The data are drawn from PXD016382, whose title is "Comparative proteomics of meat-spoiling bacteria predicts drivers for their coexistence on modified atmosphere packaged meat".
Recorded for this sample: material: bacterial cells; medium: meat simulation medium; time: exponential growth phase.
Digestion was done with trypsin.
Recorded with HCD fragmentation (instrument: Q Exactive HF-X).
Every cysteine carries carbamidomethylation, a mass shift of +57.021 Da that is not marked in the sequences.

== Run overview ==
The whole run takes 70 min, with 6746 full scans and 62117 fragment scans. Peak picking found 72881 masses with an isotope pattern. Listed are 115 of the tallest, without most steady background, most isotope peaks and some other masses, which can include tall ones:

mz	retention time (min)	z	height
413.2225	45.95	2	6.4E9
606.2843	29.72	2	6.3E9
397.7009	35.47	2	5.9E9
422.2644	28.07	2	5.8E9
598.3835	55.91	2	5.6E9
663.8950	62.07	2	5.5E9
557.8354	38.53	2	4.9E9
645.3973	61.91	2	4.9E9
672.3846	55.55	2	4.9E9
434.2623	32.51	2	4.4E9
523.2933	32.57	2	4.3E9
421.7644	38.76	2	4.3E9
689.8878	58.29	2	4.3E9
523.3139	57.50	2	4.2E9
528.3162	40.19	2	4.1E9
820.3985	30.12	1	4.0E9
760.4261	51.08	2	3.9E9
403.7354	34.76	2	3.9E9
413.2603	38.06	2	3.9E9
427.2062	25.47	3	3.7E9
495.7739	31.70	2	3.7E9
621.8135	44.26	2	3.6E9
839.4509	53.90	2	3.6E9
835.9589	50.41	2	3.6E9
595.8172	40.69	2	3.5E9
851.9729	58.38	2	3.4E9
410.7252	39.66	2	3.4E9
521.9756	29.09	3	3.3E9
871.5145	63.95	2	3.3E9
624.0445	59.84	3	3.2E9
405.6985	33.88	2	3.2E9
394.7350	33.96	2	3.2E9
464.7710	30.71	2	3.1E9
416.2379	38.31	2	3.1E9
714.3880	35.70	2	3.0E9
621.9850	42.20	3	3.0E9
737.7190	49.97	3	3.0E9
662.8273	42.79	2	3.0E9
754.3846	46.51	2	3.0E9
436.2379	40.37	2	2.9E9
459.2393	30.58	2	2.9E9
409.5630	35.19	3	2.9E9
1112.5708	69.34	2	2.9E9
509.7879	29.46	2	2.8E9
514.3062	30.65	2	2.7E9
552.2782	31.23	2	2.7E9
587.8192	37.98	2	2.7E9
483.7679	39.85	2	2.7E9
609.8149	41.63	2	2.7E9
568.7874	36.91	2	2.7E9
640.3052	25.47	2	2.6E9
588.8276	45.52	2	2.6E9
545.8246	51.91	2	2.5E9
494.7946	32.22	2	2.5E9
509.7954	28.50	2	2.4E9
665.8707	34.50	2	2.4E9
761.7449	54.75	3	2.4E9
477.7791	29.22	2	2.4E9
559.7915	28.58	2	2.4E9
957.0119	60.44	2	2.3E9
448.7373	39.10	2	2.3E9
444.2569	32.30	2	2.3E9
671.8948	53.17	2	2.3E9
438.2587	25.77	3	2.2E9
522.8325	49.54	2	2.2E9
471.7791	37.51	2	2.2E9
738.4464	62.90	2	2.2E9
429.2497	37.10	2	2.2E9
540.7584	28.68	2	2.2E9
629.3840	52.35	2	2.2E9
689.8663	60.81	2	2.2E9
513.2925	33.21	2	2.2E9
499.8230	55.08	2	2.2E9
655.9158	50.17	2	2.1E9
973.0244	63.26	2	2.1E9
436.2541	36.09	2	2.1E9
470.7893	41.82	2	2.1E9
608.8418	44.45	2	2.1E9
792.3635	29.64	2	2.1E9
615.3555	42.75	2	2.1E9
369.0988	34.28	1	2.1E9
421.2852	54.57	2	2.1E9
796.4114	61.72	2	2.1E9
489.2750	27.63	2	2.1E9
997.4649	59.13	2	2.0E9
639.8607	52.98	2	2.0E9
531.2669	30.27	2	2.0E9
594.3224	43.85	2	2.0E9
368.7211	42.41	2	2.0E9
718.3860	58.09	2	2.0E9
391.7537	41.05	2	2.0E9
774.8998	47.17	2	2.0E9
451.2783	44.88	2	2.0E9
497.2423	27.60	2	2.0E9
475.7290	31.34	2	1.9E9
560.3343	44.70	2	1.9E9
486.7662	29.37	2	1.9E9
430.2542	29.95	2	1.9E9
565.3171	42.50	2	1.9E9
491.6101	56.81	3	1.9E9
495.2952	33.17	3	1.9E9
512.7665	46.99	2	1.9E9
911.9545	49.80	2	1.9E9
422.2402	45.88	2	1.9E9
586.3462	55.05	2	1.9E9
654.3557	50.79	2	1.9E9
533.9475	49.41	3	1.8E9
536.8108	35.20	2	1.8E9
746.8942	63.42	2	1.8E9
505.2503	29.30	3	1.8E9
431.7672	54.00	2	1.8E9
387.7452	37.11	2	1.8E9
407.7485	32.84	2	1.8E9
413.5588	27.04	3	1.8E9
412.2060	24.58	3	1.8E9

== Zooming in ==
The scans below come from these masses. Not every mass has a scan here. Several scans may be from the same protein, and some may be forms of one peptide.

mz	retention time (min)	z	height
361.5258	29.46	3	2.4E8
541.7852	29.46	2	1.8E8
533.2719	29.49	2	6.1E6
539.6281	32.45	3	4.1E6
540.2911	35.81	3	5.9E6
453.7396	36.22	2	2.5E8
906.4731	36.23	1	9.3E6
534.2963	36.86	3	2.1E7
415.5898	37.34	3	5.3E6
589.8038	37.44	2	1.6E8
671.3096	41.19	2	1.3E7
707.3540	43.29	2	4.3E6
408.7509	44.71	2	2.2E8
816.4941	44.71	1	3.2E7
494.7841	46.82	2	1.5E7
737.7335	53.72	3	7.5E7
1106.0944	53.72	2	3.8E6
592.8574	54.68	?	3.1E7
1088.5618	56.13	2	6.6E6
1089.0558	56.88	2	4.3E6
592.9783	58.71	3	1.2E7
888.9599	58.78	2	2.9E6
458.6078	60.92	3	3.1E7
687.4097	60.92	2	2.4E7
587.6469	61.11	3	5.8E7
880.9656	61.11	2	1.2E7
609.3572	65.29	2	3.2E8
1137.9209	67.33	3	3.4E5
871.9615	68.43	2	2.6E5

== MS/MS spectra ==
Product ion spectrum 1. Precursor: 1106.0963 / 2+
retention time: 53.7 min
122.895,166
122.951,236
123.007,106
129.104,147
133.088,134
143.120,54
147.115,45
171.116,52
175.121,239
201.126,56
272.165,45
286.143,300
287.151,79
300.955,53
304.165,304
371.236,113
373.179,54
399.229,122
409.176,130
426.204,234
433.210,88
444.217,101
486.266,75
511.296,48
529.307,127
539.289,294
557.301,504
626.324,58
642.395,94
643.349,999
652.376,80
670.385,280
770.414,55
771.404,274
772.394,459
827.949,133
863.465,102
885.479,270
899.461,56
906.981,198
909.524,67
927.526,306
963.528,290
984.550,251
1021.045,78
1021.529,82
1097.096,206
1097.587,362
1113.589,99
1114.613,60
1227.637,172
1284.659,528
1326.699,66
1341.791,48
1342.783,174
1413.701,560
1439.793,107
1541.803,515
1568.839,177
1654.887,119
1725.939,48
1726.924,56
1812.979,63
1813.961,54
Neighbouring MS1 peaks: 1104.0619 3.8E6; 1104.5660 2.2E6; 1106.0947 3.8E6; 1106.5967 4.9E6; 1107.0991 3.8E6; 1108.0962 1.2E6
Candidate sequences:
1. GLDISAIKEGNEVIEPLEER (99%)
Marked peaks: 175.121 y1, 304.165 y2, 433.210 y3, 643.349 y5, 772.394 y6, 885.479 y7, 1113.589 y9, 1284.659 y11, 1413.701 y12, 1541.803 y13, 771.404 y13²⁺, 1654.887 y14, 827.949 y14²⁺, 863.465 y15²⁺, 906.981 y16²⁺, 963.528 y17²⁺, 1021.045 y18²⁺, 171.116 b2, 286.143 b3, 399.229 b4, 486.266 b5, 557.301 b6, 670.385 b7, 927.526 b9, 984.550 b10, 1227.637 b12, 1326.699 b13, 1439.793 b14, 1568.839 b15, 626.324 y5-NH3, 539.289 b6-H2O, 652.376 b7-H2O, 143.120 a2, 371.236 a4, 529.307 a6, 1097.096 prec-H2O²⁺, 1097.587 prec-NH3²⁺, 201.126 internal IS, 272.165 internal ISA

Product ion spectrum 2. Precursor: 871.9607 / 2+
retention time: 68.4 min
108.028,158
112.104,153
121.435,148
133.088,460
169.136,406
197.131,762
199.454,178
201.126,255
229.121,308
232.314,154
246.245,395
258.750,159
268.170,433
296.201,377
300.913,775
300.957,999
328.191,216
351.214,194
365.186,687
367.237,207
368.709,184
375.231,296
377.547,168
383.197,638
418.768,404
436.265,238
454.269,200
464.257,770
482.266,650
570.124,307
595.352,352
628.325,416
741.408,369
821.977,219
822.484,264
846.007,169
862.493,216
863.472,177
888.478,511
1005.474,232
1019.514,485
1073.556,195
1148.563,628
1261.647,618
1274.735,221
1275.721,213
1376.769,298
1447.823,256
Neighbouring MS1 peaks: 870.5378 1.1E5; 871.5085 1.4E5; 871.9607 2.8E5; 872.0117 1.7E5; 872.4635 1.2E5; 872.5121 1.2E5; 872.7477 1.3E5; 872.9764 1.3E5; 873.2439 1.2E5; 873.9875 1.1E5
Candidate sequences:
1. [Glu->pyro-Glu]-EGLTVLEMFISTHGAR (35%)
Marked peaks: 628.325 y6, 741.408 y7, 888.478 y8, 1019.514 y9, 1148.563 y10, 1261.647 y11, 383.197 b4, 482.266 b5, 595.352 b6, 365.186 b4-H2O, 464.257 b5-H2O, 454.269 a5

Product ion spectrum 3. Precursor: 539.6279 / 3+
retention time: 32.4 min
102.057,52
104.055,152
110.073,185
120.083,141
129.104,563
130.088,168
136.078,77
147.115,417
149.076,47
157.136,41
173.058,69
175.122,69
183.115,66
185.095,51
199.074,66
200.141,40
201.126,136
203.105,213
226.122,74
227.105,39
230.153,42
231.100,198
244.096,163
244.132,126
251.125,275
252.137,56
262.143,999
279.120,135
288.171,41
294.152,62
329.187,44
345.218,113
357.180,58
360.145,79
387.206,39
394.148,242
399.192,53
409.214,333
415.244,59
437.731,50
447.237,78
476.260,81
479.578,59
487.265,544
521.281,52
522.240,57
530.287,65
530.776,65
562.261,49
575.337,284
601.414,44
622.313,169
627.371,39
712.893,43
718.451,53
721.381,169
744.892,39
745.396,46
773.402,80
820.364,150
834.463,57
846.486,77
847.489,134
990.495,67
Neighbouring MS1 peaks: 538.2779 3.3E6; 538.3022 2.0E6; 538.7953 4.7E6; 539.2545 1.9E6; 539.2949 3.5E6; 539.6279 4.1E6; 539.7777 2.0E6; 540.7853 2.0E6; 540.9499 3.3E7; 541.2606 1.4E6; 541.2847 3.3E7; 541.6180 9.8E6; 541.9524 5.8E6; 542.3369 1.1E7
Candidate sequences:
1. KTIFHPENGSVIM[Oxidation]K (90%)
Marked peaks: 147.115 y1, 294.152 y2, 990.495 y9, 744.892 y13²⁺, 230.153 b2, 627.371 b5, 129.104 y1-H2O, 130.088 y1-NH3, 288.171 y5-H2O²⁺, 712.893 y13-CH4SO²⁺, 102.057 imm. E, 104.055 imm. M, 110.073 imm. H, 120.083 imm. F, 745.396 y13²⁺ isotope
Probable second peptide in the scan: TEELKMPTK/2 at m/z 538.80, with 231.100 b2, 345.218 y3, 360.145 b3, 476.260 y4, 846.486 y7

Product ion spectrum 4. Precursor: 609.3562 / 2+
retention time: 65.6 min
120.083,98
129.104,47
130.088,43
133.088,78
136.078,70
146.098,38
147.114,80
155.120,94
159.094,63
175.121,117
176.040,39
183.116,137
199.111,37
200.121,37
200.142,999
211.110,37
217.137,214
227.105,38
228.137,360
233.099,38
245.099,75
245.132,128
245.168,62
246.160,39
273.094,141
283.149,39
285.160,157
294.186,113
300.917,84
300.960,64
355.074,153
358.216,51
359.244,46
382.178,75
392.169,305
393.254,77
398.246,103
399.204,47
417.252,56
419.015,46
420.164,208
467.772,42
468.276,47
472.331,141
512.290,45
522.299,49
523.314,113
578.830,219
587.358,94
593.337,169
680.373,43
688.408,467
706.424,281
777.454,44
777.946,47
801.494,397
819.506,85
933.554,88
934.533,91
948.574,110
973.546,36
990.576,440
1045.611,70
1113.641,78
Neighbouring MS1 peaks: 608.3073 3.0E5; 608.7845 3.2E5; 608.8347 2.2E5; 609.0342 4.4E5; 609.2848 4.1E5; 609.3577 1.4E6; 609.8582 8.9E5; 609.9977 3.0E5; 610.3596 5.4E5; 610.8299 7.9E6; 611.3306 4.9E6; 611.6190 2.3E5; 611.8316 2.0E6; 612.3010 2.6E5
Candidate sequences:
1. NLGNIIAEVFK (99%)
Marked peaks: 147.114 y1, 294.186 y2, 393.254 y3, 522.299 y4, 593.337 y5, 706.424 y6, 819.506 y7, 933.554 y8, 990.576 y9, 228.137 b2, 285.160 b3, 399.204 b4, 512.290 b5, 129.104 y1-H2O, 130.088 y1-NH3, 688.408 y6-H2O, 801.494 y7-H2O, 973.546 y9-NH3, 211.110 b2-NH3, 382.178 b4-NH3, 200.142 a2, 398.246 internal LGNI, 120.083 imm. F

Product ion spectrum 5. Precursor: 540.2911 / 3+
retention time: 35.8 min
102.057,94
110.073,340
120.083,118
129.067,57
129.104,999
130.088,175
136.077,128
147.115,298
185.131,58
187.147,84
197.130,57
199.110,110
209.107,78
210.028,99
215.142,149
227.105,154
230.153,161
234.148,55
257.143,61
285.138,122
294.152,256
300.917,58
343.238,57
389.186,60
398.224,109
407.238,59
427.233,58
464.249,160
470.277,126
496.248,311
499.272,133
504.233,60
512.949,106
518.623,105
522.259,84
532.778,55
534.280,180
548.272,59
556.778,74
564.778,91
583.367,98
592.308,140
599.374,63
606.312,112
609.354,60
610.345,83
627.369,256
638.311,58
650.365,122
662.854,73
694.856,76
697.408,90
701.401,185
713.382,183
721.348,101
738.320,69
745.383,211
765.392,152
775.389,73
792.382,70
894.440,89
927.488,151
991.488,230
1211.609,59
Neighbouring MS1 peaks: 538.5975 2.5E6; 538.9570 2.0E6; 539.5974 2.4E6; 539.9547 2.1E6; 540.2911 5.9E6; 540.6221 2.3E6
Candidate sequences:
1. KTIFHPEN[Deamidated]GSVIM[Oxidation]K picked at isotope +1 (90%)
Marked peaks: 147.115 y1, 294.152 y2, 407.238 y3, 650.365 y6, 765.392 y7, 894.440 y8, 991.488 y9, 496.248 y9²⁺, 564.778 y10²⁺, 638.311 y11²⁺, 694.856 y12²⁺, 745.383 y13²⁺, 230.153 b2, 343.238 b3, 627.369 b5, 427.233 b7²⁺, 556.778 b10²⁺, 1211.609 b11, 606.312 b11²⁺, 662.854 b12²⁺, 129.104 y1-H2O, 130.088 y1-NH3, 927.488 y9-CH4SO, 464.249 y9-CH4SO²⁺, 532.778 y10-CH4SO²⁺, 713.382 y13-CH4SO²⁺, 609.354 b5-H2O, 610.345 b5-NH3, 548.272 b10-NH3²⁺, 599.374 a5, 518.623 prec-CH4SO³⁺, 534.280 prec-NH3³⁺, 187.147 internal TI-CO, 197.130 internal TI-H2O, 199.110 internal PE-CO, 215.142 internal TI, 227.105 internal PE, 257.143 internal FH-CO, 285.138 internal FH, 398.224 internal IFH, 499.272 internal TIFH, 102.057 imm. E, 110.073 imm. H, 120.083 imm. F

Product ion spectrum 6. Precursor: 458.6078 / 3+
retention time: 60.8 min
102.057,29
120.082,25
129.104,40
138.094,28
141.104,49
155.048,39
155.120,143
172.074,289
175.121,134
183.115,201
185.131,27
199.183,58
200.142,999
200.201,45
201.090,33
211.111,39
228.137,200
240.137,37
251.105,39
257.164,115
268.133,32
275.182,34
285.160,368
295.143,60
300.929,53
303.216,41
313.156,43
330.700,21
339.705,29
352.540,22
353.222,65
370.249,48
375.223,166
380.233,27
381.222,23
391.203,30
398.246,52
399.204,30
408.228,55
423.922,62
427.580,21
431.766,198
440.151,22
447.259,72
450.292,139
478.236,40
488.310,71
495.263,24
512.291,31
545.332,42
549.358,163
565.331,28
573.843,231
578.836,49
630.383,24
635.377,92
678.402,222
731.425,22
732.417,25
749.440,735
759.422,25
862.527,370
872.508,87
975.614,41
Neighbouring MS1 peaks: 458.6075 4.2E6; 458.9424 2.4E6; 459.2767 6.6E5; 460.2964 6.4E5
Against scan 4, the neutral mass is about 156.10 Da heavier. The peaks in common include scan 4's b2, b3, b4 and b5. Shifted by that mass: scan 4's y1 to 303.216 (y2 here), y2 to 450.292 (y3 here), y3 to 549.358 (y4 here), y4 to 678.402 (y5 here), y5 to 749.440 (y6 here).
Candidate sequences:
1. NLGNIIAEVFKR (99%)
Marked peaks: 175.121 y1, 303.216 y2, 450.292 y3, 549.358 y4, 275.182 y4²⁺, 678.402 y5, 339.705 y5²⁺, 749.440 y6, 375.223 y6²⁺, 862.527 y7, 431.766 y7²⁺, 975.614 y8, 488.310 y8²⁺, 545.332 y9²⁺, 573.843 y10²⁺, 630.383 y11²⁺, 228.137 b2, 285.160 b3, 399.204 b4, 512.291 b5, 330.700 y5-H2O²⁺, 731.425 y6-H2O, 732.417 y6-NH3, 565.331 y10-NH3²⁺, 211.111 b2-NH3, 268.133 b3-NH3, 495.263 b5-NH3, 200.142 a2, 257.164 a3, 172.074 internal GN, 185.131 internal IA, 201.090 internal AE, 398.246 internal LGNI, 102.057 imm. E, 120.082 imm. F

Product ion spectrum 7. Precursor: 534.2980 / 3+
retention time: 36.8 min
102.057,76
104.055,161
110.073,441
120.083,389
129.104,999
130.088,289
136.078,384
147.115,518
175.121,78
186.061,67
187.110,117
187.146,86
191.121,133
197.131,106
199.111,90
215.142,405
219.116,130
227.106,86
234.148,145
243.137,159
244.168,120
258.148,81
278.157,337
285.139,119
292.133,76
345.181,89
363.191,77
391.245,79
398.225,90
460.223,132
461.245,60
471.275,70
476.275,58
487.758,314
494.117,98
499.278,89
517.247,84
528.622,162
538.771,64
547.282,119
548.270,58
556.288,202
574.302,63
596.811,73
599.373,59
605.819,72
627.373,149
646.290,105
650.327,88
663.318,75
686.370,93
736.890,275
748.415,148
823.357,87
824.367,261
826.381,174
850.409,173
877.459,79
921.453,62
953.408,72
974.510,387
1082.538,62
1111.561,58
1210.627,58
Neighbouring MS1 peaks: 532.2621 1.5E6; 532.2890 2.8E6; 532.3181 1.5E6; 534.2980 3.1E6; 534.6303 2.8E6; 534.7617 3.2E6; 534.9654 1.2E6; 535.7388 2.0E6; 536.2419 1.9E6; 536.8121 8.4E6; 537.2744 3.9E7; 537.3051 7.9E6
Relative to scan 3, the neutral mass is about 15.99 Da lighter. Shared peaks include that scan's b5 and y1. Moved by the same mass, divided by the ion's charge: scan 3's y2 to 278.157, y9 to 974.510, y13²⁺ to 736.890.
Candidate sequences:
1. KTIFHPENGSVIMK (99%)
Marked peaks: 147.115 y1, 278.157 y2, 391.245 y3, 748.415 y7, 877.459 y8, 974.510 y9, 487.758 y9²⁺, 686.370 y12²⁺, 736.890 y13²⁺, 627.373 b5, 1111.561 b10, 556.288 b10²⁺, 1210.627 b11, 605.819 b11²⁺, 129.104 y1-H2O, 130.088 y1-NH3, 547.282 b10-H2O²⁺, 596.811 b11-H2O²⁺, 599.373 a5, 528.622 prec-NH3³⁺, 187.110 internal SV, 187.146 internal TI-CO, 197.131 internal TI-H2O, 199.111 internal PE-CO, 215.142 internal TI, 227.106 internal PE, 285.139 internal FH, 398.225 internal IFH, 102.057 imm. E, 104.055 imm. M, 110.073 imm. H, 120.083 imm. F

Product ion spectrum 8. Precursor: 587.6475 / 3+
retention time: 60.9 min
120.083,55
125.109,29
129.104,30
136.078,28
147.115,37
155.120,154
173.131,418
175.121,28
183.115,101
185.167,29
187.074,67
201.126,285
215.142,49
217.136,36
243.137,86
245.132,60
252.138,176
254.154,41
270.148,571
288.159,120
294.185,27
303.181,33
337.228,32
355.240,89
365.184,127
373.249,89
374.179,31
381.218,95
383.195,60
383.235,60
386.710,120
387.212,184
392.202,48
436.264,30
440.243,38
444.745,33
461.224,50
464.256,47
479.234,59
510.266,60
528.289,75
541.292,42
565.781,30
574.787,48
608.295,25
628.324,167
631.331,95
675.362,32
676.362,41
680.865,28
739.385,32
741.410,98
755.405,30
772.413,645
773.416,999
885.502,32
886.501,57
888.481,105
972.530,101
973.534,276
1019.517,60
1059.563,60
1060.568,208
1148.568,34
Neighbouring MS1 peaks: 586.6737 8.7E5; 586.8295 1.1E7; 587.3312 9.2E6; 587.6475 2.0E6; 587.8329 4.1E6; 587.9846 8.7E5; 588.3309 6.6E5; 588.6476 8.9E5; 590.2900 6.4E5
Candidate sequences:
1. EGLTVLEMFISTHGAR (99%)
Marked peaks: 175.121 y1, 303.181 y3, 440.243 y4, 541.292 y5, 628.324 y6, 741.410 y7, 888.481 y8, 444.745 y8²⁺, 1019.517 y9, 510.266 y9²⁺, 1148.568 y10, 574.787 y10²⁺, 631.331 y11²⁺, 680.865 y12²⁺, 187.074 b2, 565.781 y10-H2O²⁺, 383.195 b4-H2O, 120.083 imm. F
Probable second peptide in the scan: LSSIPFFSFK/2 at m/z 586.83, with 147.115 y1, 201.126 b2, 288.159 b3, 294.185 y2, 381.218 y3, 528.289 y4, 675.362 y5, 772.413 y6, 885.502 y7, 972.530 y8, 1059.563 y9

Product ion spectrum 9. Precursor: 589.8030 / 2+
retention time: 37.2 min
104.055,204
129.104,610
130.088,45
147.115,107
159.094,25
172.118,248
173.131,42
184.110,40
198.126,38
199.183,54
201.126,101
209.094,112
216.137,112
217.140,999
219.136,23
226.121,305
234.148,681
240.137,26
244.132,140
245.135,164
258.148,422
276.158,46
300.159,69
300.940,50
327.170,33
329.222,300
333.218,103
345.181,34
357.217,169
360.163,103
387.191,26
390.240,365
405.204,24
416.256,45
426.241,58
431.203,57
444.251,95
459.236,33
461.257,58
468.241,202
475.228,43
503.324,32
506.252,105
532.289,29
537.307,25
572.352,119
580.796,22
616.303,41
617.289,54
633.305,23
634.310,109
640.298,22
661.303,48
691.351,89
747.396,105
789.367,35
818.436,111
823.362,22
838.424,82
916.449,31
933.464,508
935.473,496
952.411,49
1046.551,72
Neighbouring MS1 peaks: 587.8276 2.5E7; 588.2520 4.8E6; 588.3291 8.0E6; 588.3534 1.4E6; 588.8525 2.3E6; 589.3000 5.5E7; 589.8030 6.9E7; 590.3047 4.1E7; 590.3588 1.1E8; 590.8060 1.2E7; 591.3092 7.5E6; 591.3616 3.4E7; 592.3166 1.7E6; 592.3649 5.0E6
Candidate sequences:
1. DKPFTEWQK (95%)
Marked peaks: 147.115 y1, 461.257 y3, 691.351 y5, 838.424 y6, 935.473 y7, 468.241 y7²⁺, 532.289 y8²⁺, 244.132 b2, 129.104 y1-H2O, 130.088 y1-NH3, 258.148 y2-NH3, 459.236 y7-H2O²⁺, 1046.551 y8-NH3, 226.121 b2-H2O, 216.137 a2, 580.796 prec-H2O²⁺, 475.228 internal PFTE, 661.303 internal PFTEW, 789.367 internal PFTEWQ, 159.094 imm. W
Probable second peptide in the scan: MIDAIQTEEK/2 at m/z 589.30, with 245.135 b2, 276.158 y2, 360.163 b3, 405.204 y3, 431.203 b4, 506.252 y4, 634.310 y5, 747.396 y6, 818.436 y7, 933.464 y8

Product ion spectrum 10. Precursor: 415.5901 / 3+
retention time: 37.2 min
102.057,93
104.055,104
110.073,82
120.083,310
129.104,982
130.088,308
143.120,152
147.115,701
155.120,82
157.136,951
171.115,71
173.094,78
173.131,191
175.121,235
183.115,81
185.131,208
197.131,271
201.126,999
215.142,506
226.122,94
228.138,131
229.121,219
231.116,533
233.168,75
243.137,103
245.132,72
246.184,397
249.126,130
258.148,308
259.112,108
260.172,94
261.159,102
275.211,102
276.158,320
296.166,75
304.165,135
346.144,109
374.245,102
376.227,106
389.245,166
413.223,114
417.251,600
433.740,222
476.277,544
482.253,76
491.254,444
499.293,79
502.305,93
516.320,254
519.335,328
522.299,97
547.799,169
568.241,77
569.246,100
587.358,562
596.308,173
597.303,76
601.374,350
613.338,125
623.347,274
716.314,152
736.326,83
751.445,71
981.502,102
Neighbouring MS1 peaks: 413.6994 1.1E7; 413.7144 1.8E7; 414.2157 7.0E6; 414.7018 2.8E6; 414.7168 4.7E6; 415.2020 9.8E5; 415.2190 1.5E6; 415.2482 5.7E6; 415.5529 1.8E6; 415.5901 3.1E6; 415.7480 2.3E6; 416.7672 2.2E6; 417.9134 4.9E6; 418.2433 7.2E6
Candidate sequences:
1. KQEINLPFKK (98%)
Marked peaks: 147.115 y1, 275.211 y2, 519.335 y4, 260.172 y4²⁺, 499.293 b4, 613.338 b5, 129.104 y1-H2O, 130.088 y1-NH3, 502.305 y4-NH3, 596.308 b5-NH3, 102.057 imm. E, 120.083 imm. F

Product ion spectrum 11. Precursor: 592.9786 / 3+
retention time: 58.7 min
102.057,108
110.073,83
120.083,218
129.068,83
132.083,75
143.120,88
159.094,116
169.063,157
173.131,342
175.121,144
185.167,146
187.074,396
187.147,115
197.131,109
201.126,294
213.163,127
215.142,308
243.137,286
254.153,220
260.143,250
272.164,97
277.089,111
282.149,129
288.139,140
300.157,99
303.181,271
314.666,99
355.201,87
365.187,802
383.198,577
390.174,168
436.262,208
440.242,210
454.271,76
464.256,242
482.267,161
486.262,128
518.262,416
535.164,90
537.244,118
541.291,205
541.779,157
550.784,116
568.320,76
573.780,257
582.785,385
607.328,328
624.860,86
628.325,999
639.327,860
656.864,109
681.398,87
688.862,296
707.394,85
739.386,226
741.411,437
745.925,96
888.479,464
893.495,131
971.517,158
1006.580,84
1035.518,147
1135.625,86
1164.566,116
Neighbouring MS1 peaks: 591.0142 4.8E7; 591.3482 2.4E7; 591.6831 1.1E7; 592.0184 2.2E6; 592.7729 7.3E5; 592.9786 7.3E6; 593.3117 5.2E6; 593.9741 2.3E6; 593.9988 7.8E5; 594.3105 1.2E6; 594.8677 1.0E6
Relative to scan 8, this peptide measures about 15.99 Da heavier. Recurring here: that scan's b2, y1, y3, y4, y5, y6, y7 and y8. Shifted by that mass, divided by the ion's charge: that scan's y9 to 1035.518, y9²⁺ to 518.262, y10 to 1164.566, y10²⁺ to 582.785, y11²⁺ to 639.327.
Candidate sequences:
1. EGLTVLEM[Oxidation]FISTHGAR (99%)
Marked peaks: 175.121 y1, 303.181 y3, 440.242 y4, 541.291 y5, 628.325 y6, 314.666 y6²⁺, 741.411 y7, 888.479 y8, 1035.518 y9, 518.262 y9²⁺, 1164.566 y10, 582.785 y10²⁺, 639.327 y11²⁺, 688.862 y12²⁺, 739.386 y13²⁺, 187.074 b2, 300.157 b3, 971.517 y9-CH4SO, 486.262 y9-CH4SO²⁺, 550.784 y10-CH4SO²⁺, 573.780 y10-H2O²⁺, 607.328 y11-CH4SO²⁺, 656.864 y12-CH4SO²⁺, 169.063 b2-H2O, 282.149 b3-H2O, 383.198 b4-H2O, 482.267 b5-H2O, 102.057 a1, 272.164 a3, 129.068 internal GA, 173.131 internal TV-CO, 185.167 internal VL-CO, 187.147 internal LT-CO, 197.131 internal LT-H2O, 201.126 internal TV, 213.163 internal VL, 215.142 internal LT, 243.137 internal LE, 277.089 internal EM[Oxidation], 390.174 internal LEM[Oxidation], 537.244 internal LEM[Oxidation]F, 110.073 imm. H, 120.083 imm. F

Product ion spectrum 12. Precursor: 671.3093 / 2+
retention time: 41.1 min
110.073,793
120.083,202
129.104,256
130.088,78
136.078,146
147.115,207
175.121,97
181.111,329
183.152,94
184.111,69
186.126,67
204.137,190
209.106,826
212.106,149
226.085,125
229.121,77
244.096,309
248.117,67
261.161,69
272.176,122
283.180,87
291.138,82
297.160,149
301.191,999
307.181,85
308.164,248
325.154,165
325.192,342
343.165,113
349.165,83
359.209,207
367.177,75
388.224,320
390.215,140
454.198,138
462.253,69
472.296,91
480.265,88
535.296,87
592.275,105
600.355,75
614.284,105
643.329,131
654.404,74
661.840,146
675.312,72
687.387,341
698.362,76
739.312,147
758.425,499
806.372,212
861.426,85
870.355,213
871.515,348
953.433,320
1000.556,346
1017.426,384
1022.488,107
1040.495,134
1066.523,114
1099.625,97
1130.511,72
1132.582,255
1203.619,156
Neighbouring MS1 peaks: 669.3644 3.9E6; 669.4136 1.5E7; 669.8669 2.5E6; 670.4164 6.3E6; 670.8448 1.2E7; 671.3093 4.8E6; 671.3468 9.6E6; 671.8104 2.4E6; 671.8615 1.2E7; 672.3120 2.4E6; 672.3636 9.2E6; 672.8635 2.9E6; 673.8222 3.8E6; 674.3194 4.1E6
Candidate sequences:
1. NPIFMM[Oxidation]SDSGAR (98%)
Marked peaks: 175.121 y1, 390.215 y4, 592.275 y6, 739.312 y7, 870.355 y8, 1017.426 y9, 1130.511 y10, 614.284 y11²⁺, 212.106 b2, 325.192 b3, 675.312 y7-CH4SO, 953.433 y9-CH4SO, 307.181 b3-H2O, 308.164 b3-NH3, 184.111 a2, 120.083 imm. F
Probable second peptide in the scan: HAGTIYYFSPGK/2 at m/z 670.85, with 147.115 y1, 204.137 y2, 209.106 b2, 301.191 y3, 367.177 b4, 388.224 y4, 480.265 b5, 535.296 y5, 643.329 b6, 698.362 y6, 861.426 y7, 1040.495 b9, 1132.582 y10, 1203.619 y11

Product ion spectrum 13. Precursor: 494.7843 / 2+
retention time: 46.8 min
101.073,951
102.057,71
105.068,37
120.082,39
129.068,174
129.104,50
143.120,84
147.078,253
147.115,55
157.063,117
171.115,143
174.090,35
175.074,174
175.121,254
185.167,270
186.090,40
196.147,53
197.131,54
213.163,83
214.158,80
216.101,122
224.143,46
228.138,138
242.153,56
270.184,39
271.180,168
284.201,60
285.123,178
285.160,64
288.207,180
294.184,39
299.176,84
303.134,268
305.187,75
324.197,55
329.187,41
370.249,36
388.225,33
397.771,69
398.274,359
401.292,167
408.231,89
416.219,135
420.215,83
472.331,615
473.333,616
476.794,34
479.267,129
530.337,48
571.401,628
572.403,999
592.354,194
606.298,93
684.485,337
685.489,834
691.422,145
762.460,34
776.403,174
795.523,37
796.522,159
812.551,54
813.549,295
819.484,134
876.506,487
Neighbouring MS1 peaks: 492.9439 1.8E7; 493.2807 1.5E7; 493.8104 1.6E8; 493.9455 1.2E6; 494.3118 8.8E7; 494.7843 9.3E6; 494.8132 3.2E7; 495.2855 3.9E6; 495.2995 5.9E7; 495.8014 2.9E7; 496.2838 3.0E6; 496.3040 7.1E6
Candidate sequences:
1. VIGIWN[Deamidated]SAK (85%)
Marked peaks: 147.115 y1, 305.187 y3, 420.215 y4, 606.298 y5, 776.403 y7, 213.163 b2, 270.184 b3, 129.104 y1-H2O, 185.167 a2

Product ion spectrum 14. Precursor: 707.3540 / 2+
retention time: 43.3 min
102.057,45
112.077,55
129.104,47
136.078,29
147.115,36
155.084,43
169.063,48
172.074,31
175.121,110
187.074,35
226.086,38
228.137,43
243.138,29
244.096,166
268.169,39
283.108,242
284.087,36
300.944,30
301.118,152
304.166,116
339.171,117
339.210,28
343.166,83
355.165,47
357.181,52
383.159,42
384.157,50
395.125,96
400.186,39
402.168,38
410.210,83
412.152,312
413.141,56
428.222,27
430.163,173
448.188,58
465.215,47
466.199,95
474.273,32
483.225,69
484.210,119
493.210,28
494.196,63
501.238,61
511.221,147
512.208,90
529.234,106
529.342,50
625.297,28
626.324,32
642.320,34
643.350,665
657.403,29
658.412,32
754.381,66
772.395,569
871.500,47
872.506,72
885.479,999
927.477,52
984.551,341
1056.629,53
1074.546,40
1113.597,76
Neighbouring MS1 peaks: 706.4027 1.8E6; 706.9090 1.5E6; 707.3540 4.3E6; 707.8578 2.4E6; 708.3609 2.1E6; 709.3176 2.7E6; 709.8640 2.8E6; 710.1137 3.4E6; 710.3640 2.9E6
Relative to scan 1, the neutral mass is about 797.48 Da lighter. Shared peaks include scan 1's y1, y2, y5, y6, y7 and y9. Moved by the same mass: scan 1's b12 to 430.163 (b4 here), b14 to 642.320 (b6 here).
Candidate sequences:
1. EGNEVIEPLEER (99%)
Marked peaks: 175.121 y1, 304.166 y2, 643.350 y5, 772.395 y6, 885.479 y7, 984.551 y8, 1113.597 y9, 187.074 b2, 301.118 b3, 430.163 b4, 529.234 b5, 642.320 b6, 626.324 y5-NH3, 754.381 y6-H2O, 169.063 b2-H2O, 283.108 b3-H2O, 412.152 b4-H2O, 413.141 b4-NH3, 511.221 b5-H2O, 512.208 b5-NH3, 625.297 b6-NH3, 102.057 a1, 402.168 a4, 501.238 a5, 172.074 internal GN, 226.086 internal NE-H2O, 243.138 internal IE, 244.096 internal NE, 343.166 internal NEV, 400.186 internal GNEV

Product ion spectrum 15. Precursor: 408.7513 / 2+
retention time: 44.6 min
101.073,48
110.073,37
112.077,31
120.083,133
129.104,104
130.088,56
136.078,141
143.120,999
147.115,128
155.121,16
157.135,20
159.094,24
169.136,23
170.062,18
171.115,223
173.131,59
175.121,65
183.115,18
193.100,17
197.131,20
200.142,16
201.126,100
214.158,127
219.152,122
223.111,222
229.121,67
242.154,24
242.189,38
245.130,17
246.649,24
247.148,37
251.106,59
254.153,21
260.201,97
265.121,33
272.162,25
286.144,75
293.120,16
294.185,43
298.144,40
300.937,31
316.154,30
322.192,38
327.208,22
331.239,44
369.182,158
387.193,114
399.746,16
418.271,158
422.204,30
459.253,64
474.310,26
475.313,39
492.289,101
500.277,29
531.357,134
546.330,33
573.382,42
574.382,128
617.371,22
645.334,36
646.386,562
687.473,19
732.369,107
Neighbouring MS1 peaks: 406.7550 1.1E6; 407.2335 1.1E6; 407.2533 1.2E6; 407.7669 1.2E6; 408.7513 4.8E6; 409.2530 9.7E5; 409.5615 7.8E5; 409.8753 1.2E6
Relative to scan 1, this peptide measures about 1394.69 Da lighter. The peaks in common include scan 1's b2 and b3. Moved by the same mass: scan 1's y13 to 147.115 (y1 here), y14 to 260.201 (y2 here).
Candidate sequences:
1. GLDISAIK (98%)
Marked peaks: 147.115 y1, 260.201 y2, 331.239 y3, 418.271 y4, 531.357 y5, 646.386 y6, 171.115 b2, 286.144 b3, 129.104 y1-H2O, 130.088 y1-NH3, 242.189 y2-H2O, 201.126 y4-NH3²⁺, 143.120 a2, 399.746 prec-H2O²⁺, 229.121 internal LD, 254.153 internal ISA-H2O, 272.162 internal ISA, 298.144 internal DIS-H2O, 316.154 internal DIS, 387.193 internal DISA

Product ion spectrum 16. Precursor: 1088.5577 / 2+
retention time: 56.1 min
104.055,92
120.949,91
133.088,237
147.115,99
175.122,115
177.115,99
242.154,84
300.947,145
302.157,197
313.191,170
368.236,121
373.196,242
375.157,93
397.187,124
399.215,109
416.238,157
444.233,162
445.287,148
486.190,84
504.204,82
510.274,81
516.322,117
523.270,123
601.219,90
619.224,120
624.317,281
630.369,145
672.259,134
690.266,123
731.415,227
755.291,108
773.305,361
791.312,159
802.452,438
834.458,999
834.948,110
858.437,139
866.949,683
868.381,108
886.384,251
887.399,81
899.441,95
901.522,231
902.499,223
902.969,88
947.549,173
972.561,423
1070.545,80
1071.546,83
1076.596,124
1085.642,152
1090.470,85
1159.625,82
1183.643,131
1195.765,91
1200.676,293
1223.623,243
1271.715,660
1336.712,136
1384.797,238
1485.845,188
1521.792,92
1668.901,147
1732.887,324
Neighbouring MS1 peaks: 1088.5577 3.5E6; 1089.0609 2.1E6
Candidate sequences:
1. GLMAAPNGQIM[Oxidation]ELPITSNFR (90%)
Marked peaks: 175.122 y1, 523.270 y4, 624.317 y5, 834.458 y7, 947.549 y8, 1076.596 y9, 1223.623 y10, 1336.712 y11, 1521.792 y13, 1732.887 y15, 866.949 y15²⁺, 302.157 b3, 373.196 b4, 444.233 b5, 1159.625 y10-CH4SO, 1668.901 y15-CH4SO, 834.948 y15-CH4SO²⁺, 858.437 y15-NH3²⁺, 416.238 a5, 397.187 internal PNGQ, 510.274 internal PNGQI, 104.055 imm. M
Probable second peptide in the scan: SGETEDATIADIAVATNAGQIK/2 at m/z 1088.04, with 147.115 y1, 375.157 b4, 504.204 b5, 516.322 y5, 630.369 y6, 690.266 b7, 731.415 y7, 791.312 b8, 802.452 y8, 901.522 y9, 972.561 y10, 1085.642 y11, 1090.470 b11, 1200.676 y12, 1271.715 y13, 1384.797 y14, 1485.845 y15

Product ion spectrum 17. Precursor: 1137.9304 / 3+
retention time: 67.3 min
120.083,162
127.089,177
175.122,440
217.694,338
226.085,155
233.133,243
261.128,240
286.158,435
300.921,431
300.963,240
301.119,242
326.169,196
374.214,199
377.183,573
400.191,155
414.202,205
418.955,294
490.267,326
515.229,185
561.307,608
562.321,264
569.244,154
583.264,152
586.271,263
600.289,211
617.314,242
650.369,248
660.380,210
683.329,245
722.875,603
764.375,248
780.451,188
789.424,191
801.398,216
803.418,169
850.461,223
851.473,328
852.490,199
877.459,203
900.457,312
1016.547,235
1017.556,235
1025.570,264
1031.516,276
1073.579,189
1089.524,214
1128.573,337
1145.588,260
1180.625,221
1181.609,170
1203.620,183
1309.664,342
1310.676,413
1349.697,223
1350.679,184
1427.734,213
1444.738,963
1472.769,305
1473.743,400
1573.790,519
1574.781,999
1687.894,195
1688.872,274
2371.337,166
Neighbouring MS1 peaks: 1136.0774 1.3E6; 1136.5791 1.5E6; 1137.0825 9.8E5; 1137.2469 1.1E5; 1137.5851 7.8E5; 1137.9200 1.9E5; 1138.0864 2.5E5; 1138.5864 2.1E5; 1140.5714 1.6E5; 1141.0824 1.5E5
Candidate sequences:
1. LLFNEIM[Oxidation]PVEFPYLN[Deamidated]EPTTENLEVAISDR picked at isotope +1 (55%)
2. LLFNEIM[Oxidation]PVEFPYLNEPTTENLEVAISDR picked at isotope +2 (30%)
A deamidated peptide is hard to tell from a heavier isotope of the unmodified one.
Marked peaks, assuming the first: 175.122 y1, 377.183 y3, 490.267 y4, 561.307 y5, 660.380 y6, 789.424 y7, 1016.547 y9, 1145.588 y10, 1444.738 y13, 722.875 y13²⁺, 1573.790 y14, 1031.516 y18²⁺, 877.459 b7, 1073.579 b9, 1349.697 b11, 1128.573 y10-NH3, 1427.734 y13-NH3, 374.214 internal PYL, 120.083 imm. F, 1017.556 y9 isotope, 1574.781 y14 isotope

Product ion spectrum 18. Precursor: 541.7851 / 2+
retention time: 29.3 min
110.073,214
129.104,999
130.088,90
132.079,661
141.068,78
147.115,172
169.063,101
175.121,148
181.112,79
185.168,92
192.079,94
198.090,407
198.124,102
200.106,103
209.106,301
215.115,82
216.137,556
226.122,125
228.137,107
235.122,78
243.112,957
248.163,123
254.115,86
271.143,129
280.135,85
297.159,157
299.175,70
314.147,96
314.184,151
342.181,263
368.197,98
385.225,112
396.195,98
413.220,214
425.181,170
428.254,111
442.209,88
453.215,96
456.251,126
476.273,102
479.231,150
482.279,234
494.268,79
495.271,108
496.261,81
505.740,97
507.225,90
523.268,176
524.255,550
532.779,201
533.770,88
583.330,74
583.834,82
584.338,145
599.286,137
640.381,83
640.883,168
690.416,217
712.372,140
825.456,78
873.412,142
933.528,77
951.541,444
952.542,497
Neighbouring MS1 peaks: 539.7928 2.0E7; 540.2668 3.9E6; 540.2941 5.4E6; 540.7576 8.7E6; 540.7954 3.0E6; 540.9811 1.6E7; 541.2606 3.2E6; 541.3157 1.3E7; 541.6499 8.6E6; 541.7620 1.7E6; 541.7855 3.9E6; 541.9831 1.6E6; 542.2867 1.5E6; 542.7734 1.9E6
Candidate sequences:
1. QEILDEAHK (90%)
Marked peaks: 147.115 y1, 599.286 y5, 712.372 y6, 825.456 y7, 129.104 y1-H2O, 130.088 y1-NH3, 532.779 prec-H2O²⁺, 110.073 imm. H

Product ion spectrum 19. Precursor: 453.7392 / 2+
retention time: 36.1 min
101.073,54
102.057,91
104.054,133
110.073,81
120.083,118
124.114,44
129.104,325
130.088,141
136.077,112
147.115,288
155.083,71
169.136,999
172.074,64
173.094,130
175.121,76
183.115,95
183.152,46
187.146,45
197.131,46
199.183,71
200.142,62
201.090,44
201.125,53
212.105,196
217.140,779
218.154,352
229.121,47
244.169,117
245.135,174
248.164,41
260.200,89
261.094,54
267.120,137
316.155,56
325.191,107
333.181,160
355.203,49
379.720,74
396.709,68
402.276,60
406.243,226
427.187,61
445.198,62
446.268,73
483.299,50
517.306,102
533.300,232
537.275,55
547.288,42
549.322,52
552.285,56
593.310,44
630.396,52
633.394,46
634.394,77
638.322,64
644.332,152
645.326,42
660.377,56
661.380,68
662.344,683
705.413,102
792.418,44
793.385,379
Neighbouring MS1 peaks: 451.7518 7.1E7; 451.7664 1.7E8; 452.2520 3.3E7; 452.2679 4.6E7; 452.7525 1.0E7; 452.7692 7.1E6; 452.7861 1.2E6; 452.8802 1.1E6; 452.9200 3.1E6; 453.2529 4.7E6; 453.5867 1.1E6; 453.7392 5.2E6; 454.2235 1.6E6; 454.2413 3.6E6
Candidate sequences:
1. LMESLDAK (99%)
Marked peaks: 147.115 y1, 218.154 y2, 333.181 y3, 446.268 y4, 533.300 y5, 662.344 y6, 793.385 y7, 245.135 b2, 129.104 y1-H2O, 130.088 y1-NH3, 200.142 y2-H2O, 201.125 y2-NH3, 316.155 y3-NH3, 644.332 y6-H2O, 217.140 a2, 229.121 internal LD, 261.094 internal ME, 445.198 internal ESLD, 102.057 imm. E, 104.054 imm. M

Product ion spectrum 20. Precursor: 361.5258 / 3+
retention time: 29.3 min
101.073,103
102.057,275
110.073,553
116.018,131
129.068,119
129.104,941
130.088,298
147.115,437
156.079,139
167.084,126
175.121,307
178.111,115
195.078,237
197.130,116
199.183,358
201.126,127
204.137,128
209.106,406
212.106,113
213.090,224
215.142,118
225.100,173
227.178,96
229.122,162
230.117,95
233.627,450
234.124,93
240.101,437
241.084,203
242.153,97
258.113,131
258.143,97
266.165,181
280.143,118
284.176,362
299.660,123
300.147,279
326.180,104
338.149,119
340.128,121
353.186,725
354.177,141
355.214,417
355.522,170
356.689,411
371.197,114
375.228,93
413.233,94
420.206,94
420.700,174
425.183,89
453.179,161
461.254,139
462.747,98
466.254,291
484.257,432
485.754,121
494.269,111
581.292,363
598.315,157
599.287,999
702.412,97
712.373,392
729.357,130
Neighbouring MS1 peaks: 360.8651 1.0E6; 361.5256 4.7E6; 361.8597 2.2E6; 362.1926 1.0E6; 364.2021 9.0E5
The same neutral mass as scan 18, at another charge and at about the same time. Shared peaks include scan 18's y1, y5 and y6.
Candidate sequences:
1. QEILDEAHK (99%)
Marked peaks: 147.115 y1, 284.176 y2, 355.214 y3, 178.111 y3²⁺, 484.257 y4, 599.287 y5, 300.147 y5²⁺, 712.373 y6, 356.689 y6²⁺, 413.233 y7²⁺, 258.113 b2, 371.197 b3, 129.104 y1-H2O, 130.088 y1-NH3, 266.165 y2-H2O, 233.627 y4-H2O²⁺, 240.101 b2-H2O, 241.084 b2-NH3, 353.186 b3-H2O, 101.073 a1, 230.117 a2, 355.522 prec-H2O³⁺, 199.183 internal IL-CO, 201.126 internal LD-CO, 209.106 internal AH, 227.178 internal IL, 229.122 internal LD, 338.149 internal EAH, 453.179 internal DEAH, 102.057 imm. E, 110.073 imm. H

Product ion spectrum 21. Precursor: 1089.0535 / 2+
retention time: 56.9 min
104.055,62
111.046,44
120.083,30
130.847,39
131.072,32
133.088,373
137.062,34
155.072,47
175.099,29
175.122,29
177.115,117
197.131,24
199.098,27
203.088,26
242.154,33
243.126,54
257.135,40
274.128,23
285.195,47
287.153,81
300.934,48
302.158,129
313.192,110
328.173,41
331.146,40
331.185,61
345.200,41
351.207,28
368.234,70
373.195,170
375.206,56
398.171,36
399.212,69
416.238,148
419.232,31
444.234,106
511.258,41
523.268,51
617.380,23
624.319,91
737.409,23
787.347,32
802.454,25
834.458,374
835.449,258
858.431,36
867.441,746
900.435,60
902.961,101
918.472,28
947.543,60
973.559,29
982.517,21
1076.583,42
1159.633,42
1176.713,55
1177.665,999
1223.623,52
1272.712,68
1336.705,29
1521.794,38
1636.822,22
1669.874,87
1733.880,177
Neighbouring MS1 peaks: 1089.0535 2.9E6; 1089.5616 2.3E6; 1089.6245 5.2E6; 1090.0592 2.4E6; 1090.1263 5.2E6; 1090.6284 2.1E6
Relative to scan 16, the neutral mass is about 0.99 Da heavier. Shared peaks include that scan's y4, y5, y7, y8, y9, y10, y11 and y13. Moved by the same mass, divided by the ion's charge: scan 16's y15 to 1733.880, y15²⁺ to 867.441.
Candidate sequences:
1. GLMAAPN[Deamidated]GQIM[Oxidation]ELPITSNFR (99%)
Marked peaks: 175.122 y1, 523.268 y4, 624.319 y5, 737.409 y6, 834.458 y7, 947.543 y8, 1076.583 y9, 1223.623 y10, 1336.705 y11, 1521.794 y13, 1636.822 y14, 1733.880 y15, 867.441 y15²⁺, 902.961 y16²⁺, 302.158 b3, 373.195 b4, 444.234 b5, 1159.633 y10-CH4SO, 1272.712 y11-CH4SO, 1669.874 y15-CH4SO, 858.431 y15-H2O²⁺, 345.200 a4, 416.238 a5, 398.171 internal PN[Deamidated]GQ, 511.258 internal PN[Deamidated]GQI, 104.055 imm. M, 120.083 imm. F

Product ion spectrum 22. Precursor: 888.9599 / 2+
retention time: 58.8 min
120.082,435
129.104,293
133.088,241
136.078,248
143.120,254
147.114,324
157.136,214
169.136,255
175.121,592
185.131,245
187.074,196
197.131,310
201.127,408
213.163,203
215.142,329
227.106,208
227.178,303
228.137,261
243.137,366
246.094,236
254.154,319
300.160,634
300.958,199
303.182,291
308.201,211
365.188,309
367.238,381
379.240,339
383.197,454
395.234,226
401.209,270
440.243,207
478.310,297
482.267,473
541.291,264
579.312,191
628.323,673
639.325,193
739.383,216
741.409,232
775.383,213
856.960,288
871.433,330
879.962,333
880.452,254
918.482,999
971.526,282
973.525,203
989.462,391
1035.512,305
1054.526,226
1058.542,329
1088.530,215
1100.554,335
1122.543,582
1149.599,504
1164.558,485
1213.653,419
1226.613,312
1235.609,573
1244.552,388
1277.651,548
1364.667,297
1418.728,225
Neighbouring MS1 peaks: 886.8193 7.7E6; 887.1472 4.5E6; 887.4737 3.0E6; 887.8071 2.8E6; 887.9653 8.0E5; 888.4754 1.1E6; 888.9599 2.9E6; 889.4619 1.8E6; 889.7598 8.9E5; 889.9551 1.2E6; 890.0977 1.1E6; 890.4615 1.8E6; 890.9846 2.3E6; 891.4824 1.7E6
The same neutral mass as scan 11, in a different charge state and at about the same time. Shared peaks include that scan's y4, y5, y6, y7, y9, y10, y11²⁺ and y13²⁺.
Candidate sequences:
1. EGLTVLEM[Oxidation]FISTHGAR (99%)
Marked peaks: 175.121 y1, 303.182 y3, 440.243 y4, 541.291 y5, 628.323 y6, 741.409 y7, 1035.512 y9, 1164.558 y10, 1277.651 y11, 639.325 y11²⁺, 739.383 y13²⁺, 187.074 b2, 300.160 b3, 401.209 b4, 1149.599 b10, 1213.653 y11-CH4SO, 383.197 b4-H2O, 482.267 b5-H2O, 871.433 b8-H2O, 856.960 prec-CH4SO²⁺, 879.962 prec-H2O²⁺, 880.452 prec-NH3²⁺, 120.082 imm. F

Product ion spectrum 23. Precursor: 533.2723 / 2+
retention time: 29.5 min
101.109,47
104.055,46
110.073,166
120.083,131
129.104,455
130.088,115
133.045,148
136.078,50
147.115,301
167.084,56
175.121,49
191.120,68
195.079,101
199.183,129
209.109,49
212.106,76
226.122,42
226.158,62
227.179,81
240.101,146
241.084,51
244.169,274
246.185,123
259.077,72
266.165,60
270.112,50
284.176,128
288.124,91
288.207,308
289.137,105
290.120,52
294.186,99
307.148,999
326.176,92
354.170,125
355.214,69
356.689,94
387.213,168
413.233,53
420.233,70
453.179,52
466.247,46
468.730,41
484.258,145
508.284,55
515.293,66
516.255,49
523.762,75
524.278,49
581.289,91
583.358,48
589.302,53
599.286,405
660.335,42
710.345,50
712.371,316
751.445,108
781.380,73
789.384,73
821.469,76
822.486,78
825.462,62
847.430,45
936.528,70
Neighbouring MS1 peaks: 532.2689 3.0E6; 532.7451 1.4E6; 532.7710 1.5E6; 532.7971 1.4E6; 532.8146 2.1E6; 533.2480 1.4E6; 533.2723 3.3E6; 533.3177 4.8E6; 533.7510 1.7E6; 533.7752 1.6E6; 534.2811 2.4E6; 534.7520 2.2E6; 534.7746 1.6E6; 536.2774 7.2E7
Relative to scan 20, the neutral mass is about 17.03 Da lighter. Shared peaks include that scan's y1, y2, y3, y4, y5, y6, y6²⁺ and y7²⁺. Moved by the same mass: scan 20's b2 to 241.084, b3 to 354.170.
Candidate sequences:
1. [Gln->pyro-Glu]-QEILDEAHK (99%)
Marked peaks: 147.115 y1, 284.176 y2, 355.214 y3, 484.258 y4, 599.286 y5, 712.371 y6, 356.689 y6²⁺, 825.462 y7, 413.233 y7²⁺, 241.084 b2, 354.170 b3, 129.104 y1-H2O, 130.088 y1-NH3, 266.165 y2-H2O, 466.247 y4-H2O, 326.176 a3, 453.179 internal DEAH, 101.109 imm. K, 110.073 imm. H

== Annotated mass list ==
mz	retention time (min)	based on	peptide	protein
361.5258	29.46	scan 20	QEILDEAHK	rpoC
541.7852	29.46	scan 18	QEILDEAHK	rpoC
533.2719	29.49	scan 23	[Gln->pyro-Glu]-QEILDEAHK	rpoC
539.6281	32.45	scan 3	KTIFHPENGSVIM[Oxidation]K	rpoC
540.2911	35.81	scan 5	KTIFHPEN[Deamidated]GSVIM[Oxidation]K picked at isotope +1	rpoC
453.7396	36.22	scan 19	LMESLDAK	rpoC
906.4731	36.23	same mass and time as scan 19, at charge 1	LMESLDAK	rpoC
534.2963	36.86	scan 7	KTIFHPENGSVIMK	rpoC
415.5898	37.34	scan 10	KQEINLPFKK	rpoC
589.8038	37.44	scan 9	DKPFTEWQK	rpoC
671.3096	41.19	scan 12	NPIFMM[Oxidation]SDSGAR	rpoC
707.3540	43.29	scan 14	EGNEVIEPLEER	rpoC
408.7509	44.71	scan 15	GLDISAIK	rpoC
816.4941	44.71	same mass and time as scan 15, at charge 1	GLDISAIK	rpoC
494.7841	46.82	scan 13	VIGIWN[Deamidated]SAK	rpoC
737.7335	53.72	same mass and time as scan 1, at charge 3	GLDISAIKEGNEVIEPLEER	rpoC
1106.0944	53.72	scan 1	GLDISAIKEGNEVIEPLEER	rpoC
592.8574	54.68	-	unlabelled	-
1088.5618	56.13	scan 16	GLMAAPNGQIM[Oxidation]ELPITSNFR	rpoC
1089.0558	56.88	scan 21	GLMAAPN[Deamidated]GQIM[Oxidation]ELPITSNFR	rpoC
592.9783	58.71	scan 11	EGLTVLEM[Oxidation]FISTHGAR	rpoC
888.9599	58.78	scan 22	EGLTVLEM[Oxidation]FISTHGAR	rpoC
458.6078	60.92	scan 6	NLGNIIAEVFKR	rpoC
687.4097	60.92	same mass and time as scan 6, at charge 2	NLGNIIAEVFKR	rpoC
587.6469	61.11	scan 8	EGLTVLEMFISTHGAR	rpoC
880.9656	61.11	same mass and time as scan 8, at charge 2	EGLTVLEMFISTHGAR	rpoC
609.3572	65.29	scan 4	NLGNIIAEVFK	rpoC
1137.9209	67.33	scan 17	LLFNEIM[Oxidation]PVEFPYLN[Deamidated]EPTTENLEVAISDR picked at isotope +1 (uncertain)	rpoC
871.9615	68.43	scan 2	[Glu->pyro-Glu]-EGLTVLEMFISTHGAR (only a guess)	rpoC, if the peptide is right

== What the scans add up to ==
- Scans 1, 3, 4, 5, 6, 7, 8, 9, 10, 11, 12, 13, 14, 15, 16, 17, 18, 19, 20, 21, 22 and 23: 15 peptides of DNA-directed RNA polymerase subunit beta' (rpoC, A0A2R7ZTM7). These scans cover residues 546-554, 565-593, 608-617, 619-630, 670-678, 701-709, 716-735, 749-784, 823-842 and 850-863 of its 1209 residues. Scan 2 may belong here too.